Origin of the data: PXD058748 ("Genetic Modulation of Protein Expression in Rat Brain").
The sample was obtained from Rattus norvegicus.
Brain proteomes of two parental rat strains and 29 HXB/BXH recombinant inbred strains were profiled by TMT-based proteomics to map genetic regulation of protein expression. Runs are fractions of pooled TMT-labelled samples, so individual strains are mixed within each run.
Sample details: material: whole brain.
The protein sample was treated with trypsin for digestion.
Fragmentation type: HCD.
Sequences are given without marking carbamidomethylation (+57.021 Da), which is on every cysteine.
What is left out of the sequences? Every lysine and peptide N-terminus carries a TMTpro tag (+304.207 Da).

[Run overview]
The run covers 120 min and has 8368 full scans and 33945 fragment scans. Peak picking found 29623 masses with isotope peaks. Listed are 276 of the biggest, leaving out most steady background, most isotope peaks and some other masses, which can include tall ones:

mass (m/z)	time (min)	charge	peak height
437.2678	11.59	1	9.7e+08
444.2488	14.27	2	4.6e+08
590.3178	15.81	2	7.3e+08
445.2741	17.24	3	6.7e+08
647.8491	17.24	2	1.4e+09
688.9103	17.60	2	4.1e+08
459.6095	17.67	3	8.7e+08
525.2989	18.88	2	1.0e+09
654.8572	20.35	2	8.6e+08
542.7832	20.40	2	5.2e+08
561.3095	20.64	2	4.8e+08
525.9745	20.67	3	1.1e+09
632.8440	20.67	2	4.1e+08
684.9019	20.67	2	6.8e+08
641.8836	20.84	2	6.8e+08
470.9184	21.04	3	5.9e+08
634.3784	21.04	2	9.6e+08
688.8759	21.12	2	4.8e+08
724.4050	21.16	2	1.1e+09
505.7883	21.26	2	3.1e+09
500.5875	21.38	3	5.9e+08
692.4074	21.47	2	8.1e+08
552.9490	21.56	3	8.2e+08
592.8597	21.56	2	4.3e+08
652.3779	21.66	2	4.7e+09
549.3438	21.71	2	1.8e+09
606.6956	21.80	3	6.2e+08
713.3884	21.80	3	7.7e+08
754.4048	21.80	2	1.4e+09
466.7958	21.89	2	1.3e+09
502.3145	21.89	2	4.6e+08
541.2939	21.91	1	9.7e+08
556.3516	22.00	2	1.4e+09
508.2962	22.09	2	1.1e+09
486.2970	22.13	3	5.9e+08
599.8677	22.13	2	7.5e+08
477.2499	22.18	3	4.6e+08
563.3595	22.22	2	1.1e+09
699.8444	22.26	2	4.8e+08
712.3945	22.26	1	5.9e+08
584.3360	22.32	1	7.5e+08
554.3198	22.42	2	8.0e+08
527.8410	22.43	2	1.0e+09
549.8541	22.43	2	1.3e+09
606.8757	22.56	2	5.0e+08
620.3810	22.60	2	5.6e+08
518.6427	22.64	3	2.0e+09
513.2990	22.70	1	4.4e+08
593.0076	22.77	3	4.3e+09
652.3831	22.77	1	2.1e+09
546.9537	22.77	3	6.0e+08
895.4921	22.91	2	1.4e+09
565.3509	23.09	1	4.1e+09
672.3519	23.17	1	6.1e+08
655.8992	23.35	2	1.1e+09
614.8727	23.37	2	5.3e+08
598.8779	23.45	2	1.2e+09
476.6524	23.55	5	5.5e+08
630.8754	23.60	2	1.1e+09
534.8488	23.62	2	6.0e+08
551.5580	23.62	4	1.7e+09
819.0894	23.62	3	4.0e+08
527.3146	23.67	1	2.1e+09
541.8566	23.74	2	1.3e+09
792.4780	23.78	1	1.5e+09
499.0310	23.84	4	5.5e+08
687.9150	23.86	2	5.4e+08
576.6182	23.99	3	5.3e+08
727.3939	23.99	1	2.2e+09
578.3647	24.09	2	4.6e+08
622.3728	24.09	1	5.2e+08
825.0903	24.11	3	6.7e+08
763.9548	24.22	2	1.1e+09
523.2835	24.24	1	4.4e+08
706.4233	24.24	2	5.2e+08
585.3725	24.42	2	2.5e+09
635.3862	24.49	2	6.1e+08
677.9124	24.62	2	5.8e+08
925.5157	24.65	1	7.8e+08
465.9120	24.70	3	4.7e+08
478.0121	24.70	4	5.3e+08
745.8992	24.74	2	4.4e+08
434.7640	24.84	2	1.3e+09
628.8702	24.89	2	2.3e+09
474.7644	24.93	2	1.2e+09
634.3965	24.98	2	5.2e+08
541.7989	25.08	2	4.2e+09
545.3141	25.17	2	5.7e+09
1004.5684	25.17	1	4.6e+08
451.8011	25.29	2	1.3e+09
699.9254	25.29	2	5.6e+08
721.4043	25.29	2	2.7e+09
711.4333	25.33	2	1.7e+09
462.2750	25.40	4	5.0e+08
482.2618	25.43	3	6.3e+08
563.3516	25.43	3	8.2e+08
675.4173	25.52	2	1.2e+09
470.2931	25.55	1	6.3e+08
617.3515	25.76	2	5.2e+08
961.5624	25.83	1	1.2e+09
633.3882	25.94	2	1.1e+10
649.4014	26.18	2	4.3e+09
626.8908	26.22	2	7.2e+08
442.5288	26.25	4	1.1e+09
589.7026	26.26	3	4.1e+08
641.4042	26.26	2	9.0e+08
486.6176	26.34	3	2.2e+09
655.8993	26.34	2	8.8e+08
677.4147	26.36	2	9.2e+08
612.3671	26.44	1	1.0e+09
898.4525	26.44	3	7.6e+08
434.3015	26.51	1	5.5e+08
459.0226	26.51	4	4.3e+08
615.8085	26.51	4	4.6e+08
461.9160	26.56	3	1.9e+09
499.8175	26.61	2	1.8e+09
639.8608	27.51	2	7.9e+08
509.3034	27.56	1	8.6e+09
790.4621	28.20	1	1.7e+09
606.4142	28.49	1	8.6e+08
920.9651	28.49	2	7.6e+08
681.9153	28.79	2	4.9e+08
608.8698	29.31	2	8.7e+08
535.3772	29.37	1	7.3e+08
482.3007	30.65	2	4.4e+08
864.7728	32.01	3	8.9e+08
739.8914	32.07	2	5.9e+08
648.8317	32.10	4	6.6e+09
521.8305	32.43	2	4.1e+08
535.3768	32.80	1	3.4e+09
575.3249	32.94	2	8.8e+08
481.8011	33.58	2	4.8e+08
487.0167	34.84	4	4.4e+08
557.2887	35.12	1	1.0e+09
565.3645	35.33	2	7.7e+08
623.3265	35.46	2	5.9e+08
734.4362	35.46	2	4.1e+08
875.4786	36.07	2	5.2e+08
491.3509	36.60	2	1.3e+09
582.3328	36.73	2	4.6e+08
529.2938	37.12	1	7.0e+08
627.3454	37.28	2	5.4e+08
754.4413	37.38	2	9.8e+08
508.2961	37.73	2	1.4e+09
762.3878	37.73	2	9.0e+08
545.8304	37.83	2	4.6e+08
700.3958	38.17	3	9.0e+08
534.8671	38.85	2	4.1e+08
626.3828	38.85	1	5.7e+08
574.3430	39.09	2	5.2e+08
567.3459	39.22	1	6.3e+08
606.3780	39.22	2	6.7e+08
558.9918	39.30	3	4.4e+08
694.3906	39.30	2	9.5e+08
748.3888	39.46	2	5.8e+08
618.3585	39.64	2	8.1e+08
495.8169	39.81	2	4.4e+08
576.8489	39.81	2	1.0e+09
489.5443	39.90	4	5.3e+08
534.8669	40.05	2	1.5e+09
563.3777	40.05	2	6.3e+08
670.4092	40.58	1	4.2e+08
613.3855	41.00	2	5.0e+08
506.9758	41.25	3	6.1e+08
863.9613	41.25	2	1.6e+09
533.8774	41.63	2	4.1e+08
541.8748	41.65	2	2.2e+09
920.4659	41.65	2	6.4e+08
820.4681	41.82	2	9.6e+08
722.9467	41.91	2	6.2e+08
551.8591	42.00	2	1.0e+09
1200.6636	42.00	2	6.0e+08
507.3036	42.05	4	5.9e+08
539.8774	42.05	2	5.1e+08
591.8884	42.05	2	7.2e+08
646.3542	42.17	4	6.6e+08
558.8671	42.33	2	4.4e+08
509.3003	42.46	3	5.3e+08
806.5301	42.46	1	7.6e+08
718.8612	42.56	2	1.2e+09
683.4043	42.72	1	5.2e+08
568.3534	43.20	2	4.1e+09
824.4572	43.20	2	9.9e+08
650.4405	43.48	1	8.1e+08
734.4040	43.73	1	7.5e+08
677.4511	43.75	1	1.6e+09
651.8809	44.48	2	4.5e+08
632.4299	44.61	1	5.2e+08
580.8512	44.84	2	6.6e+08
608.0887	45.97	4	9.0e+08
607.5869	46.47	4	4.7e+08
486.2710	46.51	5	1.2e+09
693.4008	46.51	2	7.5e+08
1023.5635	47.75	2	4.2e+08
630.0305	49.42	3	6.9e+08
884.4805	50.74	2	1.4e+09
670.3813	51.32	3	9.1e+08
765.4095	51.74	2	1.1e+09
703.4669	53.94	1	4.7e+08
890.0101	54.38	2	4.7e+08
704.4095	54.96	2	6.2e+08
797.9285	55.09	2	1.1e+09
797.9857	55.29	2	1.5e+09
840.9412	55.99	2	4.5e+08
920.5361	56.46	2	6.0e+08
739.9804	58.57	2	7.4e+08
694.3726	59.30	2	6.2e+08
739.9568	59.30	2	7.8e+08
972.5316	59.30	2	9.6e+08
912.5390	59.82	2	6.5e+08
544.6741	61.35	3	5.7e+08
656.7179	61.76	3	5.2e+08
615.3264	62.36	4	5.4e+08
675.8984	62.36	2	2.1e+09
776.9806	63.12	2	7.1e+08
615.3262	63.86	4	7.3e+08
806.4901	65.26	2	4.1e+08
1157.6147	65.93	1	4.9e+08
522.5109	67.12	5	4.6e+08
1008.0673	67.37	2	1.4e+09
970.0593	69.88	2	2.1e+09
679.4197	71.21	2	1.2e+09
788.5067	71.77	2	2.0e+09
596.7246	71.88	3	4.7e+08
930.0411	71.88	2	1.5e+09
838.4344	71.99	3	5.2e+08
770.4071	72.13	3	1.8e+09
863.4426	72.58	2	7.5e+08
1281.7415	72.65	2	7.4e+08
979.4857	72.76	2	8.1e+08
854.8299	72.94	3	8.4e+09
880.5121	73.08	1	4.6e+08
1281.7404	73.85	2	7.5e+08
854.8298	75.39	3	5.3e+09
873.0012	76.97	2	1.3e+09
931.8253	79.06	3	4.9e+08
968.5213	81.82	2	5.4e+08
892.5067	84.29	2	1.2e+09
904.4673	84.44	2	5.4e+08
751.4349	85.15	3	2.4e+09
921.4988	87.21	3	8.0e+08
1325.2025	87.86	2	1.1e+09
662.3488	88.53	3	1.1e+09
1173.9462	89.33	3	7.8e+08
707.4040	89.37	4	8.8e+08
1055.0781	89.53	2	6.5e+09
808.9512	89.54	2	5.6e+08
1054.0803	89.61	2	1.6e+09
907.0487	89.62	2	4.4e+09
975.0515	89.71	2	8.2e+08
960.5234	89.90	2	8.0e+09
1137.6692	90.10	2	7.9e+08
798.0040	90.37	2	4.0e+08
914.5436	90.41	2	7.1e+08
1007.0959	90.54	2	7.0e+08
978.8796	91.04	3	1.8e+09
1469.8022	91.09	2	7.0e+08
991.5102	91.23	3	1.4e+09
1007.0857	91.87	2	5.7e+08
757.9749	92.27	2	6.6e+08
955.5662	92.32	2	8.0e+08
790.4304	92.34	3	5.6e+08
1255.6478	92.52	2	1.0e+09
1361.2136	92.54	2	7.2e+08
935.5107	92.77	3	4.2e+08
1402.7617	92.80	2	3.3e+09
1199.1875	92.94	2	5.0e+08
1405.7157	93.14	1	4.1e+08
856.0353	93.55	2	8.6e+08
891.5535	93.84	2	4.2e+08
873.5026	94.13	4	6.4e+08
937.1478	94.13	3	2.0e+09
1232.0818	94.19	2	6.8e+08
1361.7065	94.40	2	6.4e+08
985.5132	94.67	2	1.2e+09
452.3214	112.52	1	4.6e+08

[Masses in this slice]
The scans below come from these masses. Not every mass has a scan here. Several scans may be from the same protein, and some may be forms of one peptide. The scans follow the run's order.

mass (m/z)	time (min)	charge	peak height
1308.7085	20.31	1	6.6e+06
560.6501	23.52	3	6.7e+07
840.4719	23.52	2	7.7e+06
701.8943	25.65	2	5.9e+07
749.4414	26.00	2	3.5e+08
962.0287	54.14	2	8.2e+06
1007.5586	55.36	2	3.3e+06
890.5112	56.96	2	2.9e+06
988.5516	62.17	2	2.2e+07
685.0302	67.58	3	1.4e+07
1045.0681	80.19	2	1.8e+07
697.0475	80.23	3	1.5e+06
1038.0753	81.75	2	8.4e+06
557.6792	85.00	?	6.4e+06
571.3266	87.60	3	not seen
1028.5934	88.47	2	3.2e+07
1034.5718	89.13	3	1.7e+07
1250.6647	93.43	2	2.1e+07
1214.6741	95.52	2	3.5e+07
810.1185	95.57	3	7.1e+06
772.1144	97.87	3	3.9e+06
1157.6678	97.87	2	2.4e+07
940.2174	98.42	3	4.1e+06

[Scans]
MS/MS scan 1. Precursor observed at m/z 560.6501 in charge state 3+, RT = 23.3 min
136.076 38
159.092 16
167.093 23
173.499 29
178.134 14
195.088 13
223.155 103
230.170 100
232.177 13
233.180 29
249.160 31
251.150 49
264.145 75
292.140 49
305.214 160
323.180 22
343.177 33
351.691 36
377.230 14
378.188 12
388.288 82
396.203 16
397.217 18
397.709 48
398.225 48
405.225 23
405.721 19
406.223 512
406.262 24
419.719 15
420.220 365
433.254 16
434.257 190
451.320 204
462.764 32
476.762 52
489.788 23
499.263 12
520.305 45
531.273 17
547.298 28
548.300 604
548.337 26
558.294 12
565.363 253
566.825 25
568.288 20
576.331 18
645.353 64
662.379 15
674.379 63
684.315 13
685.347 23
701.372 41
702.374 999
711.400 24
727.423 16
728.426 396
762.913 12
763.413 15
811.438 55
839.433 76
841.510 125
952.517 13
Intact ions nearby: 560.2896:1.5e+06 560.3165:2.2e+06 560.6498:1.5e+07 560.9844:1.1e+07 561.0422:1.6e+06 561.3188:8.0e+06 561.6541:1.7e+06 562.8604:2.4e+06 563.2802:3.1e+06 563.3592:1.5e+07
Assigned peaks: 451.320 y1 +K, 565.363 y2 +N, 728.426 y3 +Y, 841.510 y4 +I, 489.788 y5(2+) +H, 566.825 y7(2+) +PG, 434.257 b1 +E, 548.300 b2 +N, 645.353 b3 +P, 702.374 b4 +G, 839.433 b5 +H, 420.220 b5(2+), 952.517 b6 +I, 476.762 b6(2+), 558.294 b7(2+) +Y, 548.337 y2-NH3, 711.400 y3-NH3, 531.273 b2-NH3, 685.347 b4-NH3, 406.262 a1, 520.305 a2, 674.379 a4, 811.438 a5, 167.093 int(GH-CO), 195.088 int(GH), 223.155 int(HI-CO), 251.150 int(HI), 292.140 int(PGH), 405.225 int(PGHI), 568.288 int(PGHIY), 136.076 imm. Y, 305.214 whole tag
Sequence: ENPGHIYNK - 99%
From: TMEM9 domain family, member B (Tmem9b, D3ZW49)

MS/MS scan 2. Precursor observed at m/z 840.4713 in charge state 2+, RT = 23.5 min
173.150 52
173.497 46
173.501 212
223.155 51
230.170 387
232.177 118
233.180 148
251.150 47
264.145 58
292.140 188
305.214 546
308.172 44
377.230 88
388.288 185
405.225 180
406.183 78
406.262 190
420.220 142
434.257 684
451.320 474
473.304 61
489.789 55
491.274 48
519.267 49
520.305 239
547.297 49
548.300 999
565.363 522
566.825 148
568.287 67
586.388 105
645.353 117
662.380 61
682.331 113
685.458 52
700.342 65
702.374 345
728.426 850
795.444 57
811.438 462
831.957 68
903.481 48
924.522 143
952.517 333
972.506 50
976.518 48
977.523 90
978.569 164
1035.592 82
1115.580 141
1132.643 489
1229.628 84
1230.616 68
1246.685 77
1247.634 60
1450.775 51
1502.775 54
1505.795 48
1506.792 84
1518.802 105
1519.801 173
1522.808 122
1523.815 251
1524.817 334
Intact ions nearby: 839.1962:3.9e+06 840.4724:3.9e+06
Same neutral mass as scan 1, at another charge and at about the same time. Recurring here: scan 1's b4, b5(2+), b6, y1, y2, y3, y5(2+) and y7(2+).
Assigned peaks: 451.320 y1 +K, 565.363 y2 +N, 728.426 y3 +Y, 978.569 y5 +HI, 489.789 y5(2+), 1035.592 y6 +G, 1132.643 y7 +P, 566.825 y7(2+), 1246.685 y8 +N, 434.257 b1 +E, 548.300 b2 +N, 645.353 b3 +P, 702.374 b4 +G, 420.220 b5(2+) +H, 952.517 b6 +I, 1115.580 b7 +Y, 1229.628 b8 +N, 406.262 a1, 520.305 a2, 924.522 a6, 831.957 p-NH3(2+), 223.155 int(HI-CO), 251.150 int(HI), 292.140 int(PGH), 308.172 int(GHI), 405.225 int(PGHI), 406.183 int(NPGH), 568.287 int(PGHIY), 682.331 int(PGHIYN), 305.214 whole tag
Sequence: ENPGHIYNK - 99%
From: TMEM9 domain family, member B (Tmem9b, D3ZW49)

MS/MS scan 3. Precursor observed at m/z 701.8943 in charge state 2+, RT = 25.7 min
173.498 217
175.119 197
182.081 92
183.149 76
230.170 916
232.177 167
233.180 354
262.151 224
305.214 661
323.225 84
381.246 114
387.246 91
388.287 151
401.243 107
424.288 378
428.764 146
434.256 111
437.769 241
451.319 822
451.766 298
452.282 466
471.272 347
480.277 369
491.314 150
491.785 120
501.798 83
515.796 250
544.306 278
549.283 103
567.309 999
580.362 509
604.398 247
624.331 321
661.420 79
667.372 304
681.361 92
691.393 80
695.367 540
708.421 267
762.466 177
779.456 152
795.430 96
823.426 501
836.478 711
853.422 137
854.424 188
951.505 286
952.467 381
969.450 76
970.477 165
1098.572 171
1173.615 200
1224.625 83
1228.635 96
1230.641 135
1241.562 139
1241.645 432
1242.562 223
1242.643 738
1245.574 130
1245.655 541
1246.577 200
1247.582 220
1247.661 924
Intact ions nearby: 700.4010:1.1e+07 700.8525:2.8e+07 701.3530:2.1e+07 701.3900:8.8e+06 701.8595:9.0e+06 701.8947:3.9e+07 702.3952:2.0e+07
Assigned peaks: 451.319 y1 +K, 580.362 y2 +E, 708.421 y3 +Q, 779.456 y4 +A, 836.478 y5 +G, 951.505 y6 +D, 452.282 b1 +F, 567.309 b2 +D, 624.331 b3 +G, 695.367 b4 +A, 823.426 b5 +Q, 952.467 b6 +E, 691.393 y3-NH3, 424.288 a1, 667.372 a4, 795.430 a5, 305.214 whole tag
Sequence: FDGAQEK - 99%
From: Protein unc-13 homolog A (Unc13a, Q62768)

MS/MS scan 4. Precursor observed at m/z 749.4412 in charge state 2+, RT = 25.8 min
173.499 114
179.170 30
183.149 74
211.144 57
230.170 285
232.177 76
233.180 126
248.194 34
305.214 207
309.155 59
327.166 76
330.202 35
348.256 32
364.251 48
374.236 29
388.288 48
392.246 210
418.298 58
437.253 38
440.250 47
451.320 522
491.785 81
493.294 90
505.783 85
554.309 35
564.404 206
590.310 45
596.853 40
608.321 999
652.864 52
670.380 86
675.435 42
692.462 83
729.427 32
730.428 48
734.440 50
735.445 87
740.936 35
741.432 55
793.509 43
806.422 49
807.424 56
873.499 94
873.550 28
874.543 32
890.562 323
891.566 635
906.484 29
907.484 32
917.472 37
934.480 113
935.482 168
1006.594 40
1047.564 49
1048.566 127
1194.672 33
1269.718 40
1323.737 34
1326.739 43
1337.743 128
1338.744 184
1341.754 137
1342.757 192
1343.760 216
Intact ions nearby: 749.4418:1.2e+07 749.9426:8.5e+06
Assigned peaks: 451.320 y1 +K, 564.404 y2 +I, 692.462 y3 +Q, 793.509 y4 +T, 890.562 y5 +P, 392.246 b1 +S, 493.294 b2 +T, 608.321 b3 +D, 806.422 b5 +PT, 934.480 b6 +Q, 1047.564 b7 +I, 675.435 y3-NH3, 590.310 b3-H2O, 364.251 a1, 906.484 a6, 309.155 int(PTQ-H2O), 327.166 int(PTQ), 440.250 int(PTQI), 305.214 whole tag, 907.484 a6+i
Sequence: STDPTQIK - 99%
From: AP-3 complex subunit beta (Ap3b2, A0ABK0LE23)

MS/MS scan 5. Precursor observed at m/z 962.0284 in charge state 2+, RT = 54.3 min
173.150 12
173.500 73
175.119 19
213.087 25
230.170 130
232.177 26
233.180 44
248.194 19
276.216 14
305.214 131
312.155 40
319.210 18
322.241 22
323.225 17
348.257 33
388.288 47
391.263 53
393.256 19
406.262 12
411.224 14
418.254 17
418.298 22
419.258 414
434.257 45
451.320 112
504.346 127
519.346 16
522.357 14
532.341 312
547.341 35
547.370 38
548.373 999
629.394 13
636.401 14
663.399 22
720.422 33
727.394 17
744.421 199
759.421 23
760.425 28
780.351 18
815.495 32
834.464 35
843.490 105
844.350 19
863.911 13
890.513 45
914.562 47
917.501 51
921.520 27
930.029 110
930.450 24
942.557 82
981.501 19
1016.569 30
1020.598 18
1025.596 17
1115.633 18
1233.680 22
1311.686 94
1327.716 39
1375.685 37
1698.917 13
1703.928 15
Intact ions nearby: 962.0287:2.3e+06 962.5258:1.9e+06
Assigned peaks: 451.320 y1 +K, 548.373 y2 +P, 663.399 y3 +D, 720.422 y4 +G, 834.464 y5 +N, 981.501 y6 +M(ox), 419.258 b1 +N, 532.341 b2 +L, 629.394 b3 +P, 744.421 b4 +D, 843.490 b5 +V, 942.557 b6 +V, 1375.685 b10, 917.501 y6-CH4SO, 1016.569 y7-CH4SO, 1115.633 y8-CH4SO, 1327.716 y10-CH4SO, 727.394 b4-NH3, 1025.596 b7-CH4SO, 1311.686 b10-CH4SO, 391.263 a1, 504.346 a2, 815.495 a5, 914.562 a6, 930.029 p-CH4SO(2+), 213.087 int(PD), 312.155 int(PDV), 411.224 int(PDVV), 305.214 whole tag
Sequence: NLPDVVM(ox)NGDPK - 99%
From: Cysteine desulfurase (Nfs1, Q99P39)

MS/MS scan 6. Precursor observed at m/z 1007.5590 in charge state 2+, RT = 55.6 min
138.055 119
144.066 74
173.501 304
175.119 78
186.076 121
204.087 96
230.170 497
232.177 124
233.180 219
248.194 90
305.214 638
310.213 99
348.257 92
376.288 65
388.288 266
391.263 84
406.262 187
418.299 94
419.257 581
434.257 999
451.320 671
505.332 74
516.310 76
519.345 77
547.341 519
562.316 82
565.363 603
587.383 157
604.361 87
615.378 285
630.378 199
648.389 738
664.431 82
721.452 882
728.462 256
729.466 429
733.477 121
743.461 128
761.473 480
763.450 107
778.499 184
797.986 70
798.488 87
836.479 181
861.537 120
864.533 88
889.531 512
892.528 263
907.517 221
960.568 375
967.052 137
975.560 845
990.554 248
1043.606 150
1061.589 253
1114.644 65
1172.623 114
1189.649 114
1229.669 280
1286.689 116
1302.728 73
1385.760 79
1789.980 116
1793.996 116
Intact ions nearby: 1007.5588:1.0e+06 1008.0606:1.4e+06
Assigned peaks: 451.320 y1 +K, 565.363 y2 +N, 664.431 y3 +V, 721.452 y4 +G, 836.479 y5 +D, 907.517 y6 +A, 434.257 b1 +E, 547.341 b2 +L, 648.389 b3 +T, 761.473 b4 +L, 889.531 b5 +Q, 960.568 b6 +A, 990.554 y7-CH4SO, 1061.589 y8-CH4SO, 1189.649 y9-CH4SO, 1302.728 y10-CH4SO, 630.378 b3-H2O, 743.461 b4-H2O, 1043.606 b7-CH4SO, 1114.644 b8-CH4SO, 1229.669 b9-CH4SO, 1286.689 b10-CH4SO, 1385.760 b11-CH4SO, 406.262 a1, 519.345 a2, 733.477 a4, 861.537 a5, 975.560 p-CH4SO(2+), 305.214 whole tag
Sequence: ELTLQAM(ox)ADGVNK - 99%
From: Neuroendocrine convertase 2 (Pcsk2, P28841)

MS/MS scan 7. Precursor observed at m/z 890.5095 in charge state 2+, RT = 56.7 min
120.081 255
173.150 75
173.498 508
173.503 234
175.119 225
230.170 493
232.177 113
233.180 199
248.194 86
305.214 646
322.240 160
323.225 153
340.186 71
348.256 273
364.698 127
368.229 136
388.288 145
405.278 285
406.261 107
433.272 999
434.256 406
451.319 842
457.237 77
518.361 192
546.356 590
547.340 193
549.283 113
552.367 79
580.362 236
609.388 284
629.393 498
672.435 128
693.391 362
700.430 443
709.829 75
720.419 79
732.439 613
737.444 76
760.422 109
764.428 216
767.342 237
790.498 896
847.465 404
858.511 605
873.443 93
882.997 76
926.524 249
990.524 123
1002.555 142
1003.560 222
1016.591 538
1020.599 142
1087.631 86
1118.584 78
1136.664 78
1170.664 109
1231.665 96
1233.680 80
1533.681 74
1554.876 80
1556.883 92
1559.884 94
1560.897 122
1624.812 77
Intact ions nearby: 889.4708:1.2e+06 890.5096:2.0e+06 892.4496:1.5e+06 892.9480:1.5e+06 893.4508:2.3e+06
Assigned peaks: 451.319 y1 +K, 580.362 y2 +E, 790.498 y4 +PL, 1016.591 y6 +PE, 1087.631 y7 +A, 433.272 b1 +Q, 546.356 b2 +L, 693.391 b3 +M(ox), 764.428 b4 +A, 990.524 b6 +PE, 1170.664 y8-CH4SO, 629.393 b3-CH4SO, 700.430 b4-CH4SO, 926.524 b6-CH4SO, 1136.664 b8-CH4SO, 405.278 a1, 518.361 a2, 858.511 p-CH4SO(2+), 340.186 int(EPL), 305.214 whole tag
Sequence: QLM(ox)APEPLEK - 99%
From: Cytochrome c oxidase assembly protein COX19 (Cox19, D3ZIS5)

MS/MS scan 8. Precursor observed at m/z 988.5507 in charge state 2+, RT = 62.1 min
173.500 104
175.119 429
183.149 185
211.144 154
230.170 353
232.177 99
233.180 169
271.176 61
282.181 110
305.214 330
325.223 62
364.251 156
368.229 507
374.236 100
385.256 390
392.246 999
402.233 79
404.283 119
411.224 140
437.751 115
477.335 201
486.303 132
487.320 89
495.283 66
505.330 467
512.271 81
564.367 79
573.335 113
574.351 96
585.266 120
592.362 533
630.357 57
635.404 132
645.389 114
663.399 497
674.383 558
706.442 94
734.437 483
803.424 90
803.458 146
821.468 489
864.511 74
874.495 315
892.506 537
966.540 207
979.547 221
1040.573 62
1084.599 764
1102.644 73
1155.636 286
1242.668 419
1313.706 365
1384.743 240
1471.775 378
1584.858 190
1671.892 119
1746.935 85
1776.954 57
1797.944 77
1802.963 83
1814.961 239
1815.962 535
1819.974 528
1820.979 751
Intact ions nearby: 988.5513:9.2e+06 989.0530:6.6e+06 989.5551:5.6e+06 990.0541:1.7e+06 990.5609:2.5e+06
Assigned peaks: 175.119 y1 +R, 385.256 y3 +PL, 486.303 y4 +T, 573.335 y5 +S, 674.383 y6 +T, 803.424 y7 +E, 1084.599 y10 +PLA, 1155.636 y11 +A, 1242.668 y12 +S, 1313.706 y13 +A, 1384.743 y14 +A, 1471.775 y15 +S, 1584.858 y16 +L, 392.246 b1 +S, 505.330 b2 +L, 592.362 b3 +S, 663.399 b4 +A, 734.437 b5 +A, 821.468 b6 +S, 892.506 b7 +A, 1102.644 b9 +PL, 271.176 y2-NH3, 368.229 y3-NH3, 487.320 b2-H2O, 574.351 b3-H2O, 645.389 b4-H2O, 803.458 b6-H2O, 874.495 b7-H2O, 364.251 a1, 477.335 a2, 564.367 a3, 635.404 a4, 706.442 a5, 864.511 a7, 979.547 p-H2O(2+), 183.149 int(PL-CO), 211.144 int(PL), 282.181 int(APL), 411.224 int(PLAE), 512.271 int(PLAET), 305.214 whole tag
Sequence: SLSAASAPLAETSTPLR - 99%
From: ProSAAS (Pcsk1n, Q9QXU9)

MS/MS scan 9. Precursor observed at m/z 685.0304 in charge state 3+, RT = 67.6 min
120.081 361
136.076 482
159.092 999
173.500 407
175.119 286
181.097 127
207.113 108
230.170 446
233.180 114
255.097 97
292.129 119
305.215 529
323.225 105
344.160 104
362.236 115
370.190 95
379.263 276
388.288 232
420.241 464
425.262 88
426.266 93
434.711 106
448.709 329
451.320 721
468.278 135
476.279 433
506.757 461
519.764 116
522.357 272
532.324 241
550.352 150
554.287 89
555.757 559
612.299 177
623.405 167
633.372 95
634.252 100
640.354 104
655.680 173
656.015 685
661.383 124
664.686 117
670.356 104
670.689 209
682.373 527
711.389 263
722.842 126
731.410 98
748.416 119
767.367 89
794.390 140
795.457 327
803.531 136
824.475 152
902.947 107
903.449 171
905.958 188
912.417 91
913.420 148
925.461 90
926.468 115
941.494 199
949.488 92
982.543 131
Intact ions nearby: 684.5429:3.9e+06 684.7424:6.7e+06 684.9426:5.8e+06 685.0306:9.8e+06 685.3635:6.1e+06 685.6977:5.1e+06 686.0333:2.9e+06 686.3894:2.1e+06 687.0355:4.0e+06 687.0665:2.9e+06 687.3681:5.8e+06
Assigned peaks: 175.119 y1 +R, 425.262 y3 +IH, 640.354 y5 +QS, 711.389 y6 +A, 824.475 y7 +I, 982.543 y9 +SA, 468.278 b1 +Y, 682.373 b3 +VD, 795.457 b4 +L, 136.076 imm. Y, 305.215 whole tag
Sequence: YVDLM(ox)ESAIAQSIHR - 95%
From: a variant or close relative of Calcium-dependent secretion activator 1 (Cadps, Q62717)

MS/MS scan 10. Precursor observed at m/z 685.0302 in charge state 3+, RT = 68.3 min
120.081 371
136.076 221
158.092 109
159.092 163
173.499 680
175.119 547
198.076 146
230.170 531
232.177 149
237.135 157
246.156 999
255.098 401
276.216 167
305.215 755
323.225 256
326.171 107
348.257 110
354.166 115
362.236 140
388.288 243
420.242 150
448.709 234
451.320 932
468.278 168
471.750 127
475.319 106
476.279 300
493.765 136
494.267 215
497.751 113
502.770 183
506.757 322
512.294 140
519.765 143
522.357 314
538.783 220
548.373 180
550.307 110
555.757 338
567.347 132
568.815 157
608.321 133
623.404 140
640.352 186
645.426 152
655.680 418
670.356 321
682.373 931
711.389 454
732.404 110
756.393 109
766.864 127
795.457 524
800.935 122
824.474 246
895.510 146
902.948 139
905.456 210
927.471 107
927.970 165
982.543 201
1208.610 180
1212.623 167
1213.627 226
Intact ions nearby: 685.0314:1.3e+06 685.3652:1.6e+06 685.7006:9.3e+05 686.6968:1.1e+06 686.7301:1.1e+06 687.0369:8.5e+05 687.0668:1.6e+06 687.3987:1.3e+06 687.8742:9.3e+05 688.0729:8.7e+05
The same precursor as scan 9. Shared peaks include scan 9's b1, b3, b4, y1, y5, y6, y7 and y9.
Assigned peaks: 175.119 y1 +R, 512.294 y4 +SIH, 640.352 y5 +Q, 711.389 y6 +A, 824.474 y7 +I, 895.510 y8 +A, 982.543 y9 +S, 468.278 b1 +Y, 567.347 b2 +V, 682.373 b3 +D, 795.457 b4 +L, 158.092 y1-NH3, 136.076 imm. Y, 305.215 whole tag
Sequence: YVDLM(ox)ESAIAQSIHR - 99%
From: a variant or close relative of Calcium-dependent secretion activator 1 (Cadps, Q62717)

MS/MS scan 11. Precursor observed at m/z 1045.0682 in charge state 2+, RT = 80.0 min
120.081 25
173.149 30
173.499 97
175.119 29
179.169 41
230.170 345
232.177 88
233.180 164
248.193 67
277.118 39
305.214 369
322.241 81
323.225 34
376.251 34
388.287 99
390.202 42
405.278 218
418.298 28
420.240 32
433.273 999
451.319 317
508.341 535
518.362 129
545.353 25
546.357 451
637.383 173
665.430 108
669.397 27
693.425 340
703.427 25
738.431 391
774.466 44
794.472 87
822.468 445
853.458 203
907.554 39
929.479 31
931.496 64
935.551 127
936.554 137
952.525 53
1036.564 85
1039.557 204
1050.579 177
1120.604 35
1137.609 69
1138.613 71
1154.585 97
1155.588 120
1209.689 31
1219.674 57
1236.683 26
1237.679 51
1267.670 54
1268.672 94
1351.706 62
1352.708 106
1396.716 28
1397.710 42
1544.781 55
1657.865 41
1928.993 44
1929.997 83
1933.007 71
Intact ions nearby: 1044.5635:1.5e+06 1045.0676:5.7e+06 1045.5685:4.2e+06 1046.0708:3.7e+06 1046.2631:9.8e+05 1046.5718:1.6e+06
Assigned peaks: 451.319 y1 +K, 508.341 y2 +G, 637.383 y3 +E, 738.431 y4 +T, 853.458 y5 +D, 952.525 y6 +V, 1039.557 y7 +S, 1154.585 y8 +D, 1267.670 y9 +I, 1396.716 y10 +E, 433.273 b1 +Q, 546.357 b2 +L, 693.425 b3 +F, 822.468 b4 +E, 935.551 b5 +I, 1050.579 b6 +D, 1137.609 b7 +S, 1236.683 b8 +V, 1351.706 b9 +D, 405.278 a1, 518.362 a2, 665.430 a3, 794.472 a4, 907.554 a5, 1036.564 p-NH3(2+), 277.118 int(FE), 390.202 int(LFE), 120.081 imm. F, 305.214 whole tag, 936.554 b5+i, 1138.613 b7+i, 1155.588 y8+i, 1397.710 y10+i
Sequence: QLFEIDSVDTEGK - 99%
From: BAG family molecular chaperone regulator 5 (Bag5, Q5QJC9)

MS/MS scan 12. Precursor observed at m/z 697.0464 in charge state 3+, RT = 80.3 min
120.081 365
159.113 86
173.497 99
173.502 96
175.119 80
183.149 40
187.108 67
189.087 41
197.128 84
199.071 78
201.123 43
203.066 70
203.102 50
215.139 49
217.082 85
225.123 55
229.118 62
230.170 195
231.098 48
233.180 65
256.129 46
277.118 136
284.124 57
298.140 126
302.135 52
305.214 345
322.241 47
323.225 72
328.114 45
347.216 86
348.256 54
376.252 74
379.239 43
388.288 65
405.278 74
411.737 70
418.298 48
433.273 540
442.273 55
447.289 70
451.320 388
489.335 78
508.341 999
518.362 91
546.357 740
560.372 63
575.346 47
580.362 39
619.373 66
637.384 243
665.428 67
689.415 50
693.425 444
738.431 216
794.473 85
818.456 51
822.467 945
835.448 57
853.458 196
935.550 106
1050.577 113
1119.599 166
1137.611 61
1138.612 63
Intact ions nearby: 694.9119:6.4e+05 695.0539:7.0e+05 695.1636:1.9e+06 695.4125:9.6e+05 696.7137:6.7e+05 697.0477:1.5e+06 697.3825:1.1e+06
The same neutral mass as scan 11, in a different charge state and at about the same time. The peaks in common include that scan's b5, b6, b7, y1, y2, y3, y4 and y5.
Assigned peaks: 451.320 y1 +K, 508.341 y2 +G, 637.384 y3 +E, 738.431 y4 +T, 853.458 y5 +D, 433.273 b1 +Q, 546.357 b2 +L, 693.425 b3 +F, 822.467 b4 +E, 935.550 b5 +I, 1050.577 b6 +D, 1137.611 b7 +S, 619.373 y3-H2O, 835.448 y5-H2O, 1119.599 b7-H2O, 405.278 a1, 518.362 a2, 665.428 a3, 794.473 a4, 159.113 int(SV-CO), 187.108 int(SV), 189.087 int(DT-CO), 199.071 int(DT-H2O), 201.123 int(ID-CO), 203.066 int(DS), 203.102 int(TE-CO), 217.082 int(DT), 229.118 int(ID), 231.098 int(TE), 277.118 int(FE), 284.124 int(DSV-H2O), 302.135 int(DSV), 120.081 imm. F, 305.214 whole tag, 1138.612 b7+i
Sequence: QLFEIDSVDTEGK - 99%
From: BAG family molecular chaperone regulator 5 (Bag5, Q5QJC9)

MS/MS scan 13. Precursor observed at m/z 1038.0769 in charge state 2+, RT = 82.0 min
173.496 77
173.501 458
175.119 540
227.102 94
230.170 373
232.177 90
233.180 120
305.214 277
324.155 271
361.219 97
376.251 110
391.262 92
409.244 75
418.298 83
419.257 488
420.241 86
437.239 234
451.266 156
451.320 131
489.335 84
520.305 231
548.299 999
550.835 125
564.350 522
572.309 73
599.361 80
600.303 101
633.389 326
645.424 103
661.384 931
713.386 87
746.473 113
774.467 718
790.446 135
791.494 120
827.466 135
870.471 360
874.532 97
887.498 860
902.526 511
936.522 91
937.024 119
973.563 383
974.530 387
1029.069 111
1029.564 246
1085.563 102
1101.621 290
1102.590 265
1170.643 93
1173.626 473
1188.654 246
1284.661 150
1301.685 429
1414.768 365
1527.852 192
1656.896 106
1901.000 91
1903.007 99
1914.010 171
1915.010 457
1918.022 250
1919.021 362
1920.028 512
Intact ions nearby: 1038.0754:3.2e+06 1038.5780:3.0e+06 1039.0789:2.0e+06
Assigned peaks: 175.119 y1 +R, 451.266 y3 +YL, 564.350 y4 +L, 790.446 y6 +PE, 887.498 y7 +P, 974.530 y8 +S, 1102.590 y9 +Q, 1173.626 y10 +A, 1301.685 y11 +Q, 1414.768 y12 +L, 1527.852 y13 +L, 1656.896 y14 +E, 419.257 b1 +N, 548.299 b2 +E, 661.384 b3 +L, 774.467 b4 +L, 902.526 b5 +Q, 973.563 b6 +A, 1101.621 b7 +Q, 1188.654 b8 +S, 870.471 y7-NH3, 1085.563 y9-NH3, 1284.661 y11-NH3, 1170.643 b8-H2O, 391.262 a1, 520.305 a2, 633.389 a3, 746.473 a4, 874.532 a5, 1029.069 p-H2O(2+), 1029.564 p-NH3(2+), 227.102 int(PE), 324.155 int(PPE), 437.239 int(PPEL), 600.303 int(PPELY), 713.386 int(PPELYL), 305.214 whole tag
Sequence: NELLQAQSPPELYLR - 99%
From: BAG family molecular chaperone regulator 5 (Bag5, Q5QJC9)

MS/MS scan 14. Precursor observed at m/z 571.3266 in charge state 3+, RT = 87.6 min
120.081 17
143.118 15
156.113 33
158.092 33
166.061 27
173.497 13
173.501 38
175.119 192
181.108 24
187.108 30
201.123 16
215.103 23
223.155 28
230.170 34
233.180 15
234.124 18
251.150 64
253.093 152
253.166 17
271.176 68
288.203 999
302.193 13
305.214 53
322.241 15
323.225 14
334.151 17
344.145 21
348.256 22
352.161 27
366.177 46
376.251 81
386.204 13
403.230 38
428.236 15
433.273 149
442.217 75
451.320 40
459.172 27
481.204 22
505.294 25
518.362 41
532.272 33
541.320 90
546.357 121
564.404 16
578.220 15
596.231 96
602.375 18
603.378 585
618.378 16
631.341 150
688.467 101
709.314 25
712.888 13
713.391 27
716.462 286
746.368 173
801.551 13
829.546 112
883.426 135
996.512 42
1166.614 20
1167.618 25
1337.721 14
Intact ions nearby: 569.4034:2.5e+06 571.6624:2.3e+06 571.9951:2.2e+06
Assigned peaks: 175.119 y1 +R, 288.203 y2 +I, 403.230 y3 +D, 532.272 y4 +E, 631.341 y5 +V, 746.368 y6 +D, 883.426 y7 +H, 442.217 y7(2+), 996.512 y8 +L, 1166.614 y10 +GI, 376.251 b1 +A, 433.273 b2 +G, 546.357 b3 +L, 603.378 b4 +G, 716.462 b5 +I, 829.546 b6 +L, 541.320 b8(2+) +HD, 712.888 b11(2+) +VED, 158.092 y1-NH3, 271.176 y2-NH3, 386.204 y3-NH3, 348.256 a1, 518.362 a3, 688.467 a5, 801.551 a6, 187.108 int(DV-CO), 215.103 int(DV), 223.155 int(LH-CO), 251.150 int(LH), 253.093 int(HD), 344.145 int(DVE), 352.161 int(HDV), 366.177 int(LHD), 459.172 int(DVED), 481.204 int(HDVE), 305.214 whole tag, 1167.618 y10+i
Sequence: AGLGILHDVEDIR - 99%
From: tRNA N6-adenosine threonylcarbamoyltransferase, mitochondrial (Osgepl1, Q4V7F3)

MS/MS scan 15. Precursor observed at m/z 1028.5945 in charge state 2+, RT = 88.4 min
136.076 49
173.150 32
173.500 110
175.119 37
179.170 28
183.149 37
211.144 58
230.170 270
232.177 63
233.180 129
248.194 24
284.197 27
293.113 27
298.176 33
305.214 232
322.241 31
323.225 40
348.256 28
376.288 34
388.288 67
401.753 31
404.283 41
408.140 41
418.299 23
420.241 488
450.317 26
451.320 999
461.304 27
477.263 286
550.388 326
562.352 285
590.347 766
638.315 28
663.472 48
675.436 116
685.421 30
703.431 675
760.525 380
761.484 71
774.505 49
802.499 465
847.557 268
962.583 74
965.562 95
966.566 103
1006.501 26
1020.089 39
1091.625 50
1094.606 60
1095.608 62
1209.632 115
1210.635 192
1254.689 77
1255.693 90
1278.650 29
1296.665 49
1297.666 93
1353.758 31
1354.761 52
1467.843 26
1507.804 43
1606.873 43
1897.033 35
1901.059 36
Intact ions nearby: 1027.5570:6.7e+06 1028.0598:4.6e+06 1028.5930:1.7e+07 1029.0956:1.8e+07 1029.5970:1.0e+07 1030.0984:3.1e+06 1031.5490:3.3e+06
Assigned peaks: 451.320 y1 +K, 550.388 y2 +V, 663.472 y3 +L, 760.525 y4 +P, 847.557 y5 +S, 962.583 y6 +D, 1091.625 y7 +E, 1254.689 y8 +Y, 1353.758 y9 +V, 420.241 b1 +D, 477.263 b2 +G, 590.347 b3 +L, 703.431 b4 +I, 802.499 b5 +V, 965.562 b6 +Y, 1094.606 b7 +E, 1209.632 b8 +D, 1296.665 b9 +S, 685.421 b4-H2O, 1278.650 b9-H2O, 562.352 a3, 675.436 a4, 774.505 a5, 1020.089 p-NH3(2+), 183.149 int(PL-CO), 211.144 int(PL), 284.197 int(GLI), 293.113 int(YE), 298.176 int(SPL), 408.140 int(YED), 136.076 imm. Y, 305.214 whole tag, 966.566 b6+i, 1095.608 b7+i, 1255.693 y8+i
Sequence: DGLIVYEDSPLVK - 99%
From: von Willebrand factor A domain-containing protein 8 (Vwa8, A0A0G2K3W1)

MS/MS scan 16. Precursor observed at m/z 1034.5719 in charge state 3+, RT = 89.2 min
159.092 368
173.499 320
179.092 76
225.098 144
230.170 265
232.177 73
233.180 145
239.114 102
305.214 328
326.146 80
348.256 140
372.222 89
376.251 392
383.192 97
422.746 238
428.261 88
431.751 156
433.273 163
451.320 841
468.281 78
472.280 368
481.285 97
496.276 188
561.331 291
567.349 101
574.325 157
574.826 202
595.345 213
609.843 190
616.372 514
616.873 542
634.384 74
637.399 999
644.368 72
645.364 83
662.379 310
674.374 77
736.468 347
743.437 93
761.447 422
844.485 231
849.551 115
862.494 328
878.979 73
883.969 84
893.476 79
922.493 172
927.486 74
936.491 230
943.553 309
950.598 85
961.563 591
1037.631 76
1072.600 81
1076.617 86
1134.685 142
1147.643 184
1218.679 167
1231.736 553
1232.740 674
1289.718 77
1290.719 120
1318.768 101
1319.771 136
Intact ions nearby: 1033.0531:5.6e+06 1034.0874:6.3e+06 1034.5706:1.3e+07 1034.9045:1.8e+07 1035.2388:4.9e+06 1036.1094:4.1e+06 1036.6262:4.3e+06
Assigned peaks: 451.320 y1 +K, 637.399 y2 +W, 736.468 y3 +V, 849.551 y4 +L, 950.598 y5 +T, 1037.631 y6 +S, 1134.685 y7 +P, 1231.736 y8 +P, 616.372 y8(2+), 1318.768 y9 +S, 376.251 b1 +A, 433.273 b2 +G, 561.331 b3 +Q, 662.379 b4 +T, 761.447 b5 +V, 862.494 b6 +T, 961.563 b7 +V, 1147.643 b8 +W, 1218.679 b9 +A, 1289.718 b10 +A, 644.368 b4-H2O, 743.437 b5-H2O, 844.485 b6-H2O, 943.553 b7-H2O, 348.256 a1, 634.384 a4, 225.098 int(HS), 239.114 int(TH), 326.146 int(THS), 383.192 int(PPST), 496.276 int(PPSTL), 595.345 int(PPSTLV), 159.092 imm. W, 305.214 whole tag, 616.873 y8(2+)+i, 1232.740 y8+i, 1290.719 b10+i, 1319.771 y9+i
Sequence: AGQTVTVWAAGAGATHSPPSTLVWK - 99%
From: Lamin B2 (Lmnb2, A0ABK0L756)

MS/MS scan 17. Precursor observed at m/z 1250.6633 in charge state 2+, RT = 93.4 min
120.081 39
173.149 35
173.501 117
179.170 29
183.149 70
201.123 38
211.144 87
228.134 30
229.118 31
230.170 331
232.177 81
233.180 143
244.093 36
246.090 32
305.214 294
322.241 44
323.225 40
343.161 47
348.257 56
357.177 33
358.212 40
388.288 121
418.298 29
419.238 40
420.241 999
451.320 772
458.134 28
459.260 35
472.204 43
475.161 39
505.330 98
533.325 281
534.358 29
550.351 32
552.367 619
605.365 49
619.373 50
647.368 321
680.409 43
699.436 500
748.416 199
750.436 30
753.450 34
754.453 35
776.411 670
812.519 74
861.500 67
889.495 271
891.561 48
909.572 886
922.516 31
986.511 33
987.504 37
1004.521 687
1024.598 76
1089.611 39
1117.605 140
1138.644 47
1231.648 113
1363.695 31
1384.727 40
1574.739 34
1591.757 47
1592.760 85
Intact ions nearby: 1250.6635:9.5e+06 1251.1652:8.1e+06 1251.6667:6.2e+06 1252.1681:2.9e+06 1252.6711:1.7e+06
Assigned peaks: 451.320 y1 +K, 552.367 y2 +T, 699.436 y3 +F, 812.519 y4 +L, 909.572 y5 +P, 1024.598 y6 +D, 1138.644 y7 +N, 420.241 b1 +D, 533.325 b2 +I, 647.368 b3 +N, 776.411 b4 +E, 889.495 b5 +I, 1004.521 b6 +D, 1117.605 b7 +I, 1231.648 b8 +N, 1591.757 b11 +MND, 534.358 y2-H2O, 891.561 y5-H2O, 986.511 b6-H2O, 987.504 b6-NH3, 1574.739 b11-NH3, 505.330 a2, 619.373 a3, 748.416 a4, 861.500 a5, 1089.611 a7, 183.149 int(PL-CO), 201.123 int(ID-CO), 211.144 int(PL), 228.134 int(IN), 229.118 int(ID), 244.093 int(NE), 246.090 int(NM), 343.161 int(DIN), 357.177 int(INE), 358.212 int(PLF), 459.260 int(PLFT), 472.204 int(NEID), 475.161 int(NMND), 120.081 imm. F, 305.214 whole tag, 1592.760 b11+i
Sequence: DINEIDINMNDPLFTK - 99%
From: Neuroendocrine convertase 2 (Pcsk2, P28841)

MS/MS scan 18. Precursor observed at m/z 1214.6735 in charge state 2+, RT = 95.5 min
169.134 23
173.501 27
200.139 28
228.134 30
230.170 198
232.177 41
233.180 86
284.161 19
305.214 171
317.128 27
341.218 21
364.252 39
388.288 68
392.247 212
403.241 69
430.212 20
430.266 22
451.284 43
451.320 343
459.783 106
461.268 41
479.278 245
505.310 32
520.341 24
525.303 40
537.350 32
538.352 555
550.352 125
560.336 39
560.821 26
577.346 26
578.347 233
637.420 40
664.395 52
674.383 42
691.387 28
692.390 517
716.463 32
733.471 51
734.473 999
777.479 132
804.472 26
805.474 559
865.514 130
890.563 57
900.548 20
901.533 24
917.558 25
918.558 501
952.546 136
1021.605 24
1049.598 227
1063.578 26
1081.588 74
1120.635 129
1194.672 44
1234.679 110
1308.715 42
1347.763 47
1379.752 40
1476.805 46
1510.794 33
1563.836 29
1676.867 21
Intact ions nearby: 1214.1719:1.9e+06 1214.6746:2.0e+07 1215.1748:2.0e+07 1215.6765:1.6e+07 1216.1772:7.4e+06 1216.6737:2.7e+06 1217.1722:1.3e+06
Assigned peaks: 451.320 y1 +K, 538.352 y2 +S, 637.420 y3 +V, 734.473 y4 +P, 865.514 y5 +M, 952.546 y6 +S, 1081.588 y7 +E, 1194.672 y8 +L, 1308.715 y9 +N, 1379.752 y10 +A, 1510.794 y11 +M, 392.247 b1 +S, 479.278 b2 +S, 578.347 b3 +V, 692.390 b4 +N, 805.474 b5 +L, 918.558 b6 +L, 1049.598 b7 +M, 1120.635 b8 +A, 1234.679 b9 +N, 1347.763 b10 +L, 1476.805 b11 +E, 1563.836 b12 +S, 520.341 y2-H2O, 716.463 y4-H2O, 1063.578 y7-H2O, 461.268 b2-H2O, 560.336 b3-H2O, 674.383 b4-H2O, 900.548 b6-H2O, 901.533 b6-NH3, 1676.867 b13-H2O, 364.252 a1, 451.284 a2, 550.352 a3, 664.395 a4, 777.479 a5, 890.563 a6, 1021.605 a7, 200.139 int(NL-CO), 228.134 int(NL), 284.161 int(PVS), 317.128 int(MAN), 341.218 int(NLL), 430.212 int(LMAN), 305.214 whole tag
Sequence: SSVNLLMANLESMPVSK - 99%
From: Calcium-dependent secretion activator 1 (Cadps, Q62717)

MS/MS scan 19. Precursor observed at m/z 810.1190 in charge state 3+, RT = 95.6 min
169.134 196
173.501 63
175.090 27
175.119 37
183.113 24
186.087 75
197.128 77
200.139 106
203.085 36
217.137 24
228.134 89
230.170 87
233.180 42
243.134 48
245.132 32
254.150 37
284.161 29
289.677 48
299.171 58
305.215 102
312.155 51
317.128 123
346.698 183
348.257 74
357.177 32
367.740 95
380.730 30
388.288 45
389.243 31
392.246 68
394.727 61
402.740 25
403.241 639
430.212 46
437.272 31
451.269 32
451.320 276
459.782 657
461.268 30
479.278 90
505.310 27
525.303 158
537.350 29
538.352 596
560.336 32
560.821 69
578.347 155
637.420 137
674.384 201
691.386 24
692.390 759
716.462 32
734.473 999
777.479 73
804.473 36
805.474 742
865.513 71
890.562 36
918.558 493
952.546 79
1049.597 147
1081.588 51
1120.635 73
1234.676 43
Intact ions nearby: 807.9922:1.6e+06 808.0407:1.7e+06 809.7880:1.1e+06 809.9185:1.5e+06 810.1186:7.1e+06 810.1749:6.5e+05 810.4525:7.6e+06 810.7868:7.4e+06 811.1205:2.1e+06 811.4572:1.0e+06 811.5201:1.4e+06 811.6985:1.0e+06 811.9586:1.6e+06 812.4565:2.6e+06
The same neutral mass as scan 18, in a different charge state and at about the same time. Recurring here: scan 18's b9, y1, y2, y3, y4, y5, y6 and y7.
Assigned peaks: 451.320 y1 +K, 538.352 y2 +S, 637.420 y3 +V, 734.473 y4 +P, 367.740 y4(2+), 865.513 y5 +M, 952.546 y6 +S, 1081.588 y7 +E, 392.246 b1 +S, 479.278 b2 +S, 578.347 b3 +V, 692.390 b4 +N, 805.474 b5 +L, 918.558 b6 +L, 1049.597 b7 +M, 1120.635 b8 +A, 1234.676 b9 +N, 716.462 y4-H2O, 461.268 b2-H2O, 560.336 b3-H2O, 674.384 b4-H2O, 777.479 a5, 890.562 a6, 169.134 int(PV-CO), 175.090 int(MA-CO), 186.087 int(AN), 197.128 int(PV), 200.139 int(NL-CO), 203.085 int(MA), 217.137 int(LM-CO), 228.134 int(NL), 243.134 int(LE), 245.132 int(LM), 284.161 int(PVS), 299.171 int(ANL), 317.128 int(MAN), 357.177 int(NLE), 430.212 int(LMAN), 305.215 whole tag
Sequence: SSVNLLMANLESMPVSK - 99%
From: Calcium-dependent secretion activator 1 (Cadps, Q62717)

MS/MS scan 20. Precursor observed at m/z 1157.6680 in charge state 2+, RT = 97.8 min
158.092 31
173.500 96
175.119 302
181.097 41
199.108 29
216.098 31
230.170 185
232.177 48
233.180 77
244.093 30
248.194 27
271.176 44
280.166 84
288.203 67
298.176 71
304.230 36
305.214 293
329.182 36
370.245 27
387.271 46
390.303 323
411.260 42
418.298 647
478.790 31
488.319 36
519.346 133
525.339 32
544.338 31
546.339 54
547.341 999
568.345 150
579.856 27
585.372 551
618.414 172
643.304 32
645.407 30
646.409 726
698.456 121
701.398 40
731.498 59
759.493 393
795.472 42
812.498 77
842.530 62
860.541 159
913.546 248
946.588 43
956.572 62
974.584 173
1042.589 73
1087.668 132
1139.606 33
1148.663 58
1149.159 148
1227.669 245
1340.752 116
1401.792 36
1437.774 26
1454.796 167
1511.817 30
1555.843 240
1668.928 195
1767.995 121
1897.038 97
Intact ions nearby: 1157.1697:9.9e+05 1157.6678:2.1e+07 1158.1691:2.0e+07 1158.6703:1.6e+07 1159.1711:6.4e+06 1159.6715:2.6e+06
Assigned peaks: 175.119 y1 +R, 288.203 y2 +L, 387.271 y3 +V, 488.319 y4 +T, 585.372 y5 +P, 698.456 y6 +I, 812.498 y7 +N, 913.546 y8 +T, 1042.589 y9 +E, 1227.669 y11 +AN, 1340.752 y12 +L, 1454.796 y13 +N, 1555.843 y14 +T, 1668.928 y15 +L, 1767.995 y16 +V, 1897.038 y17 +E, 418.298 b1 +L, 547.341 b2 +E, 646.409 b3 +V, 759.493 b4 +L, 860.541 b5 +T, 974.584 b6 +N, 1087.668 b7 +L, 1401.792 b10 +ANE, 158.092 y1-NH3, 271.176 y2-NH3, 370.245 y3-NH3, 568.345 y5-NH3, 795.472 y7-NH3, 1139.606 y10-NH3, 1437.774 y13-NH3, 842.530 b5-H2O, 956.572 b6-H2O, 390.303 a1, 519.346 a2, 618.414 a3, 731.498 a4, 946.588 a6, 1148.663 p-H2O(2+), 1149.159 p-NH3(2+), 181.097 int(PT-H2O), 199.108 int(PT), 216.098 int(TN), 244.093 int(NE), 280.166 int(PTV-H2O), 298.176 int(PTV), 329.182 int(LTN), 411.260 int(IPTV), 305.214 whole tag
Sequence: LEVLTNLANETNIPTVLR - 99%
From: AP-3 complex subunit beta (Ap3b2, A0ABK0LE23)

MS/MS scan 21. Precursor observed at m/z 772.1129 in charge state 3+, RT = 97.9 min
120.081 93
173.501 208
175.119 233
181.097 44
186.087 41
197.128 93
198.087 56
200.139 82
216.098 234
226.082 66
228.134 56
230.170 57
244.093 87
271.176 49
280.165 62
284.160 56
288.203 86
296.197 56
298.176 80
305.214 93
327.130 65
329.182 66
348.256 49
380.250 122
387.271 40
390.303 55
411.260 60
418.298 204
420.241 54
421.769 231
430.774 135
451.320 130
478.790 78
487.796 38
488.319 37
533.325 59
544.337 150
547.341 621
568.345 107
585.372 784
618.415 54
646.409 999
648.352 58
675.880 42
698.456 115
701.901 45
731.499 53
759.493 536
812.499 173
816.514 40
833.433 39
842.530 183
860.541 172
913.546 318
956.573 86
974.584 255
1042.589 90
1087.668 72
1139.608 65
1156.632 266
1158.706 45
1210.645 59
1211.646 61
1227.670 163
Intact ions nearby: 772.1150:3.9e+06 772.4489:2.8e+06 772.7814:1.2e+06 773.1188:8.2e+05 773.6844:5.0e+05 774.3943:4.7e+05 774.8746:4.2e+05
Same neutral mass as scan 20, in a different charge state and at about the same time. Shared peaks include that scan's y3, y4, y5, y6, y7, y8, y9 and y11.
Assigned peaks: 175.119 y1 +R, 288.203 y2 +L, 387.271 y3 +V, 488.319 y4 +T, 585.372 y5 +P, 698.456 y6 +I, 812.499 y7 +N, 913.546 y8 +T, 1042.589 y9 +E, 1156.632 y10 +N, 1227.670 y11 +A, 418.298 b1 +L, 547.341 b2 +E, 646.409 b3 +V, 759.493 b4 +L, 860.541 b5 +T, 974.584 b6 +N, 1087.668 b7 +L, 1158.706 b8 +A, 271.176 y2-NH3, 568.345 y5-NH3, 1139.608 y10-NH3, 1210.645 y11-NH3, 842.530 b5-H2O, 956.573 b6-H2O, 390.303 a1, 618.415 a3, 731.499 a4, 186.087 int(AN), 198.087 int(TN-H2O), 200.139 int(NL-CO), 216.098 int(TN), 226.082 int(NE-H2O), 228.134 int(NL), 244.093 int(NE), 280.165 int(PTV-H2O), 298.176 int(PTV), 329.182 int(LTN), 411.260 int(IPTV), 305.214 whole tag, 1211.646 y11-NH3+i
Sequence: LEVLTNLANETNIPTVLR - 99%
From: AP-3 complex subunit beta (Ap3b2, A0ABK0LE23)

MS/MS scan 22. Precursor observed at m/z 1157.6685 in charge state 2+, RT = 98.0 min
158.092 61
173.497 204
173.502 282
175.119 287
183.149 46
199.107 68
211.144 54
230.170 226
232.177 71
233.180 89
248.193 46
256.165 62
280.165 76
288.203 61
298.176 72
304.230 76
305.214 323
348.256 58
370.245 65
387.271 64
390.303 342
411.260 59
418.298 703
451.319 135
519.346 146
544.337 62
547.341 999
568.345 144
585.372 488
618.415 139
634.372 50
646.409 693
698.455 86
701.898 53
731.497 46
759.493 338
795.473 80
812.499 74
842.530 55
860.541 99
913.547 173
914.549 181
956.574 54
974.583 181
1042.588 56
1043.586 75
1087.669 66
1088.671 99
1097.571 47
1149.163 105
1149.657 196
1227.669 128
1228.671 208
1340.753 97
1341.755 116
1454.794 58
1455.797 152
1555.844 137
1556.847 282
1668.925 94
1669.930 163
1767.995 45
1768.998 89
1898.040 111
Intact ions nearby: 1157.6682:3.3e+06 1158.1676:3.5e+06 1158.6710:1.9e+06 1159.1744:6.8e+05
The same precursor as scan 20 and at about the same time. Shared peaks include scan 20's y8, y9, y11, y12, y13, y14, y15 and y16.
Assigned peaks: 175.119 y1 +R, 288.203 y2 +L, 387.271 y3 +V, 585.372 y5 +PT, 698.455 y6 +I, 812.499 y7 +N, 913.547 y8 +T, 1042.588 y9 +E, 1227.669 y11 +AN, 1340.753 y12 +L, 1454.794 y13 +N, 1555.844 y14 +T, 1668.925 y15 +L, 1767.995 y16 +V, 418.298 b1 +L, 547.341 b2 +E, 646.409 b3 +V, 759.493 b4 +L, 860.541 b5 +T, 974.583 b6 +N, 1087.669 b7 +L, 158.092 y1-NH3, 370.245 y3-NH3, 568.345 y5-NH3, 795.473 y7-NH3, 842.530 b5-H2O, 956.574 b6-H2O, 390.303 a1, 519.346 a2, 618.415 a3, 731.497 a4, 1149.163 p-NH3(2+), 183.149 int(IP-CO), 199.107 int(PT), 211.144 int(IP), 280.165 int(PTV-H2O), 298.176 int(PTV), 411.260 int(IPTV), 305.214 whole tag, 914.549 y8+i, 1149.657 p-NH3(2+)+i, 1341.755 y12+i, 1669.930 y15+i, 1768.998 y16+i
Sequence: LEVLTNLANETNIPTVLR - 99%
From: AP-3 complex subunit beta (Ap3b2, A0ABK0LE23)

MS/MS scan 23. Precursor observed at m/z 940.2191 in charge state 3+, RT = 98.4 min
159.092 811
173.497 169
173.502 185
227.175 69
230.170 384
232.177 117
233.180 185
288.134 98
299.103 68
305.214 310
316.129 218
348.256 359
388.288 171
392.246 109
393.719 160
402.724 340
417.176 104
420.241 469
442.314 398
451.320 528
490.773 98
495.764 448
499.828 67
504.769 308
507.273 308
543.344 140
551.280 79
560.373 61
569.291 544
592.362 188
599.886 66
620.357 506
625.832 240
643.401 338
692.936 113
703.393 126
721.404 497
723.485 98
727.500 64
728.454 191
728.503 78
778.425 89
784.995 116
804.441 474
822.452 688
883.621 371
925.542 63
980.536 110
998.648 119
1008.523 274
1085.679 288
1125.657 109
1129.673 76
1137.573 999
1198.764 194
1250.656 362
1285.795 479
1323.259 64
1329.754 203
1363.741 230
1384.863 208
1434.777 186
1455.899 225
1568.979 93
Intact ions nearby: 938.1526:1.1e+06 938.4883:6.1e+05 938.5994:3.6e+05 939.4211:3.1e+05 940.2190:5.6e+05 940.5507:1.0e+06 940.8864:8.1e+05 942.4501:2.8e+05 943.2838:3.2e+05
Assigned peaks: 451.320 y1 +K, 883.621 y2 +K, 442.314 y2(2+), 998.648 y3 +D, 499.828 y3(2+), 1085.679 y4 +S, 543.344 y4(2+), 1198.764 y5 +L, 599.886 y5(2+), 1285.795 y6 +S, 643.401 y6(2+), 1384.863 y7 +V, 692.936 y7(2+), 1455.899 y8 +A, 728.454 y8(2+), 1568.979 y9 +L, 784.995 y9(2+), 420.241 b1 +D, 507.273 b2 +S, 620.357 b3 +I, 721.404 b4 +T, 822.452 b5 +T, 1008.523 b6 +W, 1137.573 b7 +E, 1250.656 b8 +I, 1363.741 b9 +L, 1434.777 b10 +A, 703.393 b4-H2O, 804.441 b5-H2O, 392.246 a1, 592.362 a3, 980.536 a6, 227.175 int(IL), 288.134 int(TW), 316.129 int(WE), 417.176 int(TWE), 159.092 imm. W, 305.214 whole tag
Sequence: DSITTWEILAVSLSDKK - 99%
From: Complement C3 (C3, P01026)

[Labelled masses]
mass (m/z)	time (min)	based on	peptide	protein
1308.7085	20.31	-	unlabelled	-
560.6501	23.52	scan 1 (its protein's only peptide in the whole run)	ENPGHIYNK	Tmem9b (rests on one peptide)
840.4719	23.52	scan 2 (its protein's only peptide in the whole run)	ENPGHIYNK	Tmem9b (rests on one peptide)
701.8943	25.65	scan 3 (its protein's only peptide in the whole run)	FDGAQEK	Unc13a (rests on one peptide)
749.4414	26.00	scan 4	STDPTQIK	Ap3b2
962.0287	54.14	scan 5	NLPDVVM(ox)NGDPK	Nfs1
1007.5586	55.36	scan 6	ELTLQAM(ox)ADGVNK	Pcsk2
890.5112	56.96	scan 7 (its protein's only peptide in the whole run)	QLM(ox)APEPLEK	Cox19 (rests on one peptide)
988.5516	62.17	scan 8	SLSAASAPLAETSTPLR	Pcsk1n
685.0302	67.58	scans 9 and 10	YVDLM(ox)ESAIAQSIHR	a variant or close relative of Cadps
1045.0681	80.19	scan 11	QLFEIDSVDTEGK	Bag5
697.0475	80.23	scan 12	QLFEIDSVDTEGK	Bag5
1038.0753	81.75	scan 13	NELLQAQSPPELYLR	Bag5
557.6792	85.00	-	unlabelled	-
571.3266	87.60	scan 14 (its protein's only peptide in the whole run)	AGLGILHDVEDIR	Osgepl1 (rests on one peptide)
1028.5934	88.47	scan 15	DGLIVYEDSPLVK	Vwa8
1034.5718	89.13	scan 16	AGQTVTVWAAGAGATHSPPSTLVWK	Lmnb2
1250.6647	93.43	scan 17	DINEIDINMNDPLFTK	Pcsk2
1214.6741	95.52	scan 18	SSVNLLMANLESMPVSK	Cadps
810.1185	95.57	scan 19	SSVNLLMANLESMPVSK	Cadps
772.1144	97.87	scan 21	LEVLTNLANETNIPTVLR	Ap3b2
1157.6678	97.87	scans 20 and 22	LEVLTNLANETNIPTVLR	Ap3b2
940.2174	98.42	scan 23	DSITTWEILAVSLSDKK	C3

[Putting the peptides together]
- Scans 4, 20, 21 and 22: 2 peptides of AP-3 complex subunit beta (Ap3b2, A0ABK0LE23). These scans cover residues 427-434 and 438-455 of its 1125 residues.
- Scans 6 and 17: 2 peptides of Neuroendocrine convertase 2 (Pcsk2, P28841). These scans cover residues 112-127 and 282-294 of its 637 residues.
- Scans 9, 10, 18 and 19: 2 peptides of Calcium-dependent secretion activator 1 (Cadps, Q62717) or of its close relatives.
- Scans 11, 12 and 13: 2 peptides of BAG family molecular chaperone regulator 5 (Bag5, Q5QJC9). These scans cover residues 49-61 and 291-305 of its 447 residues.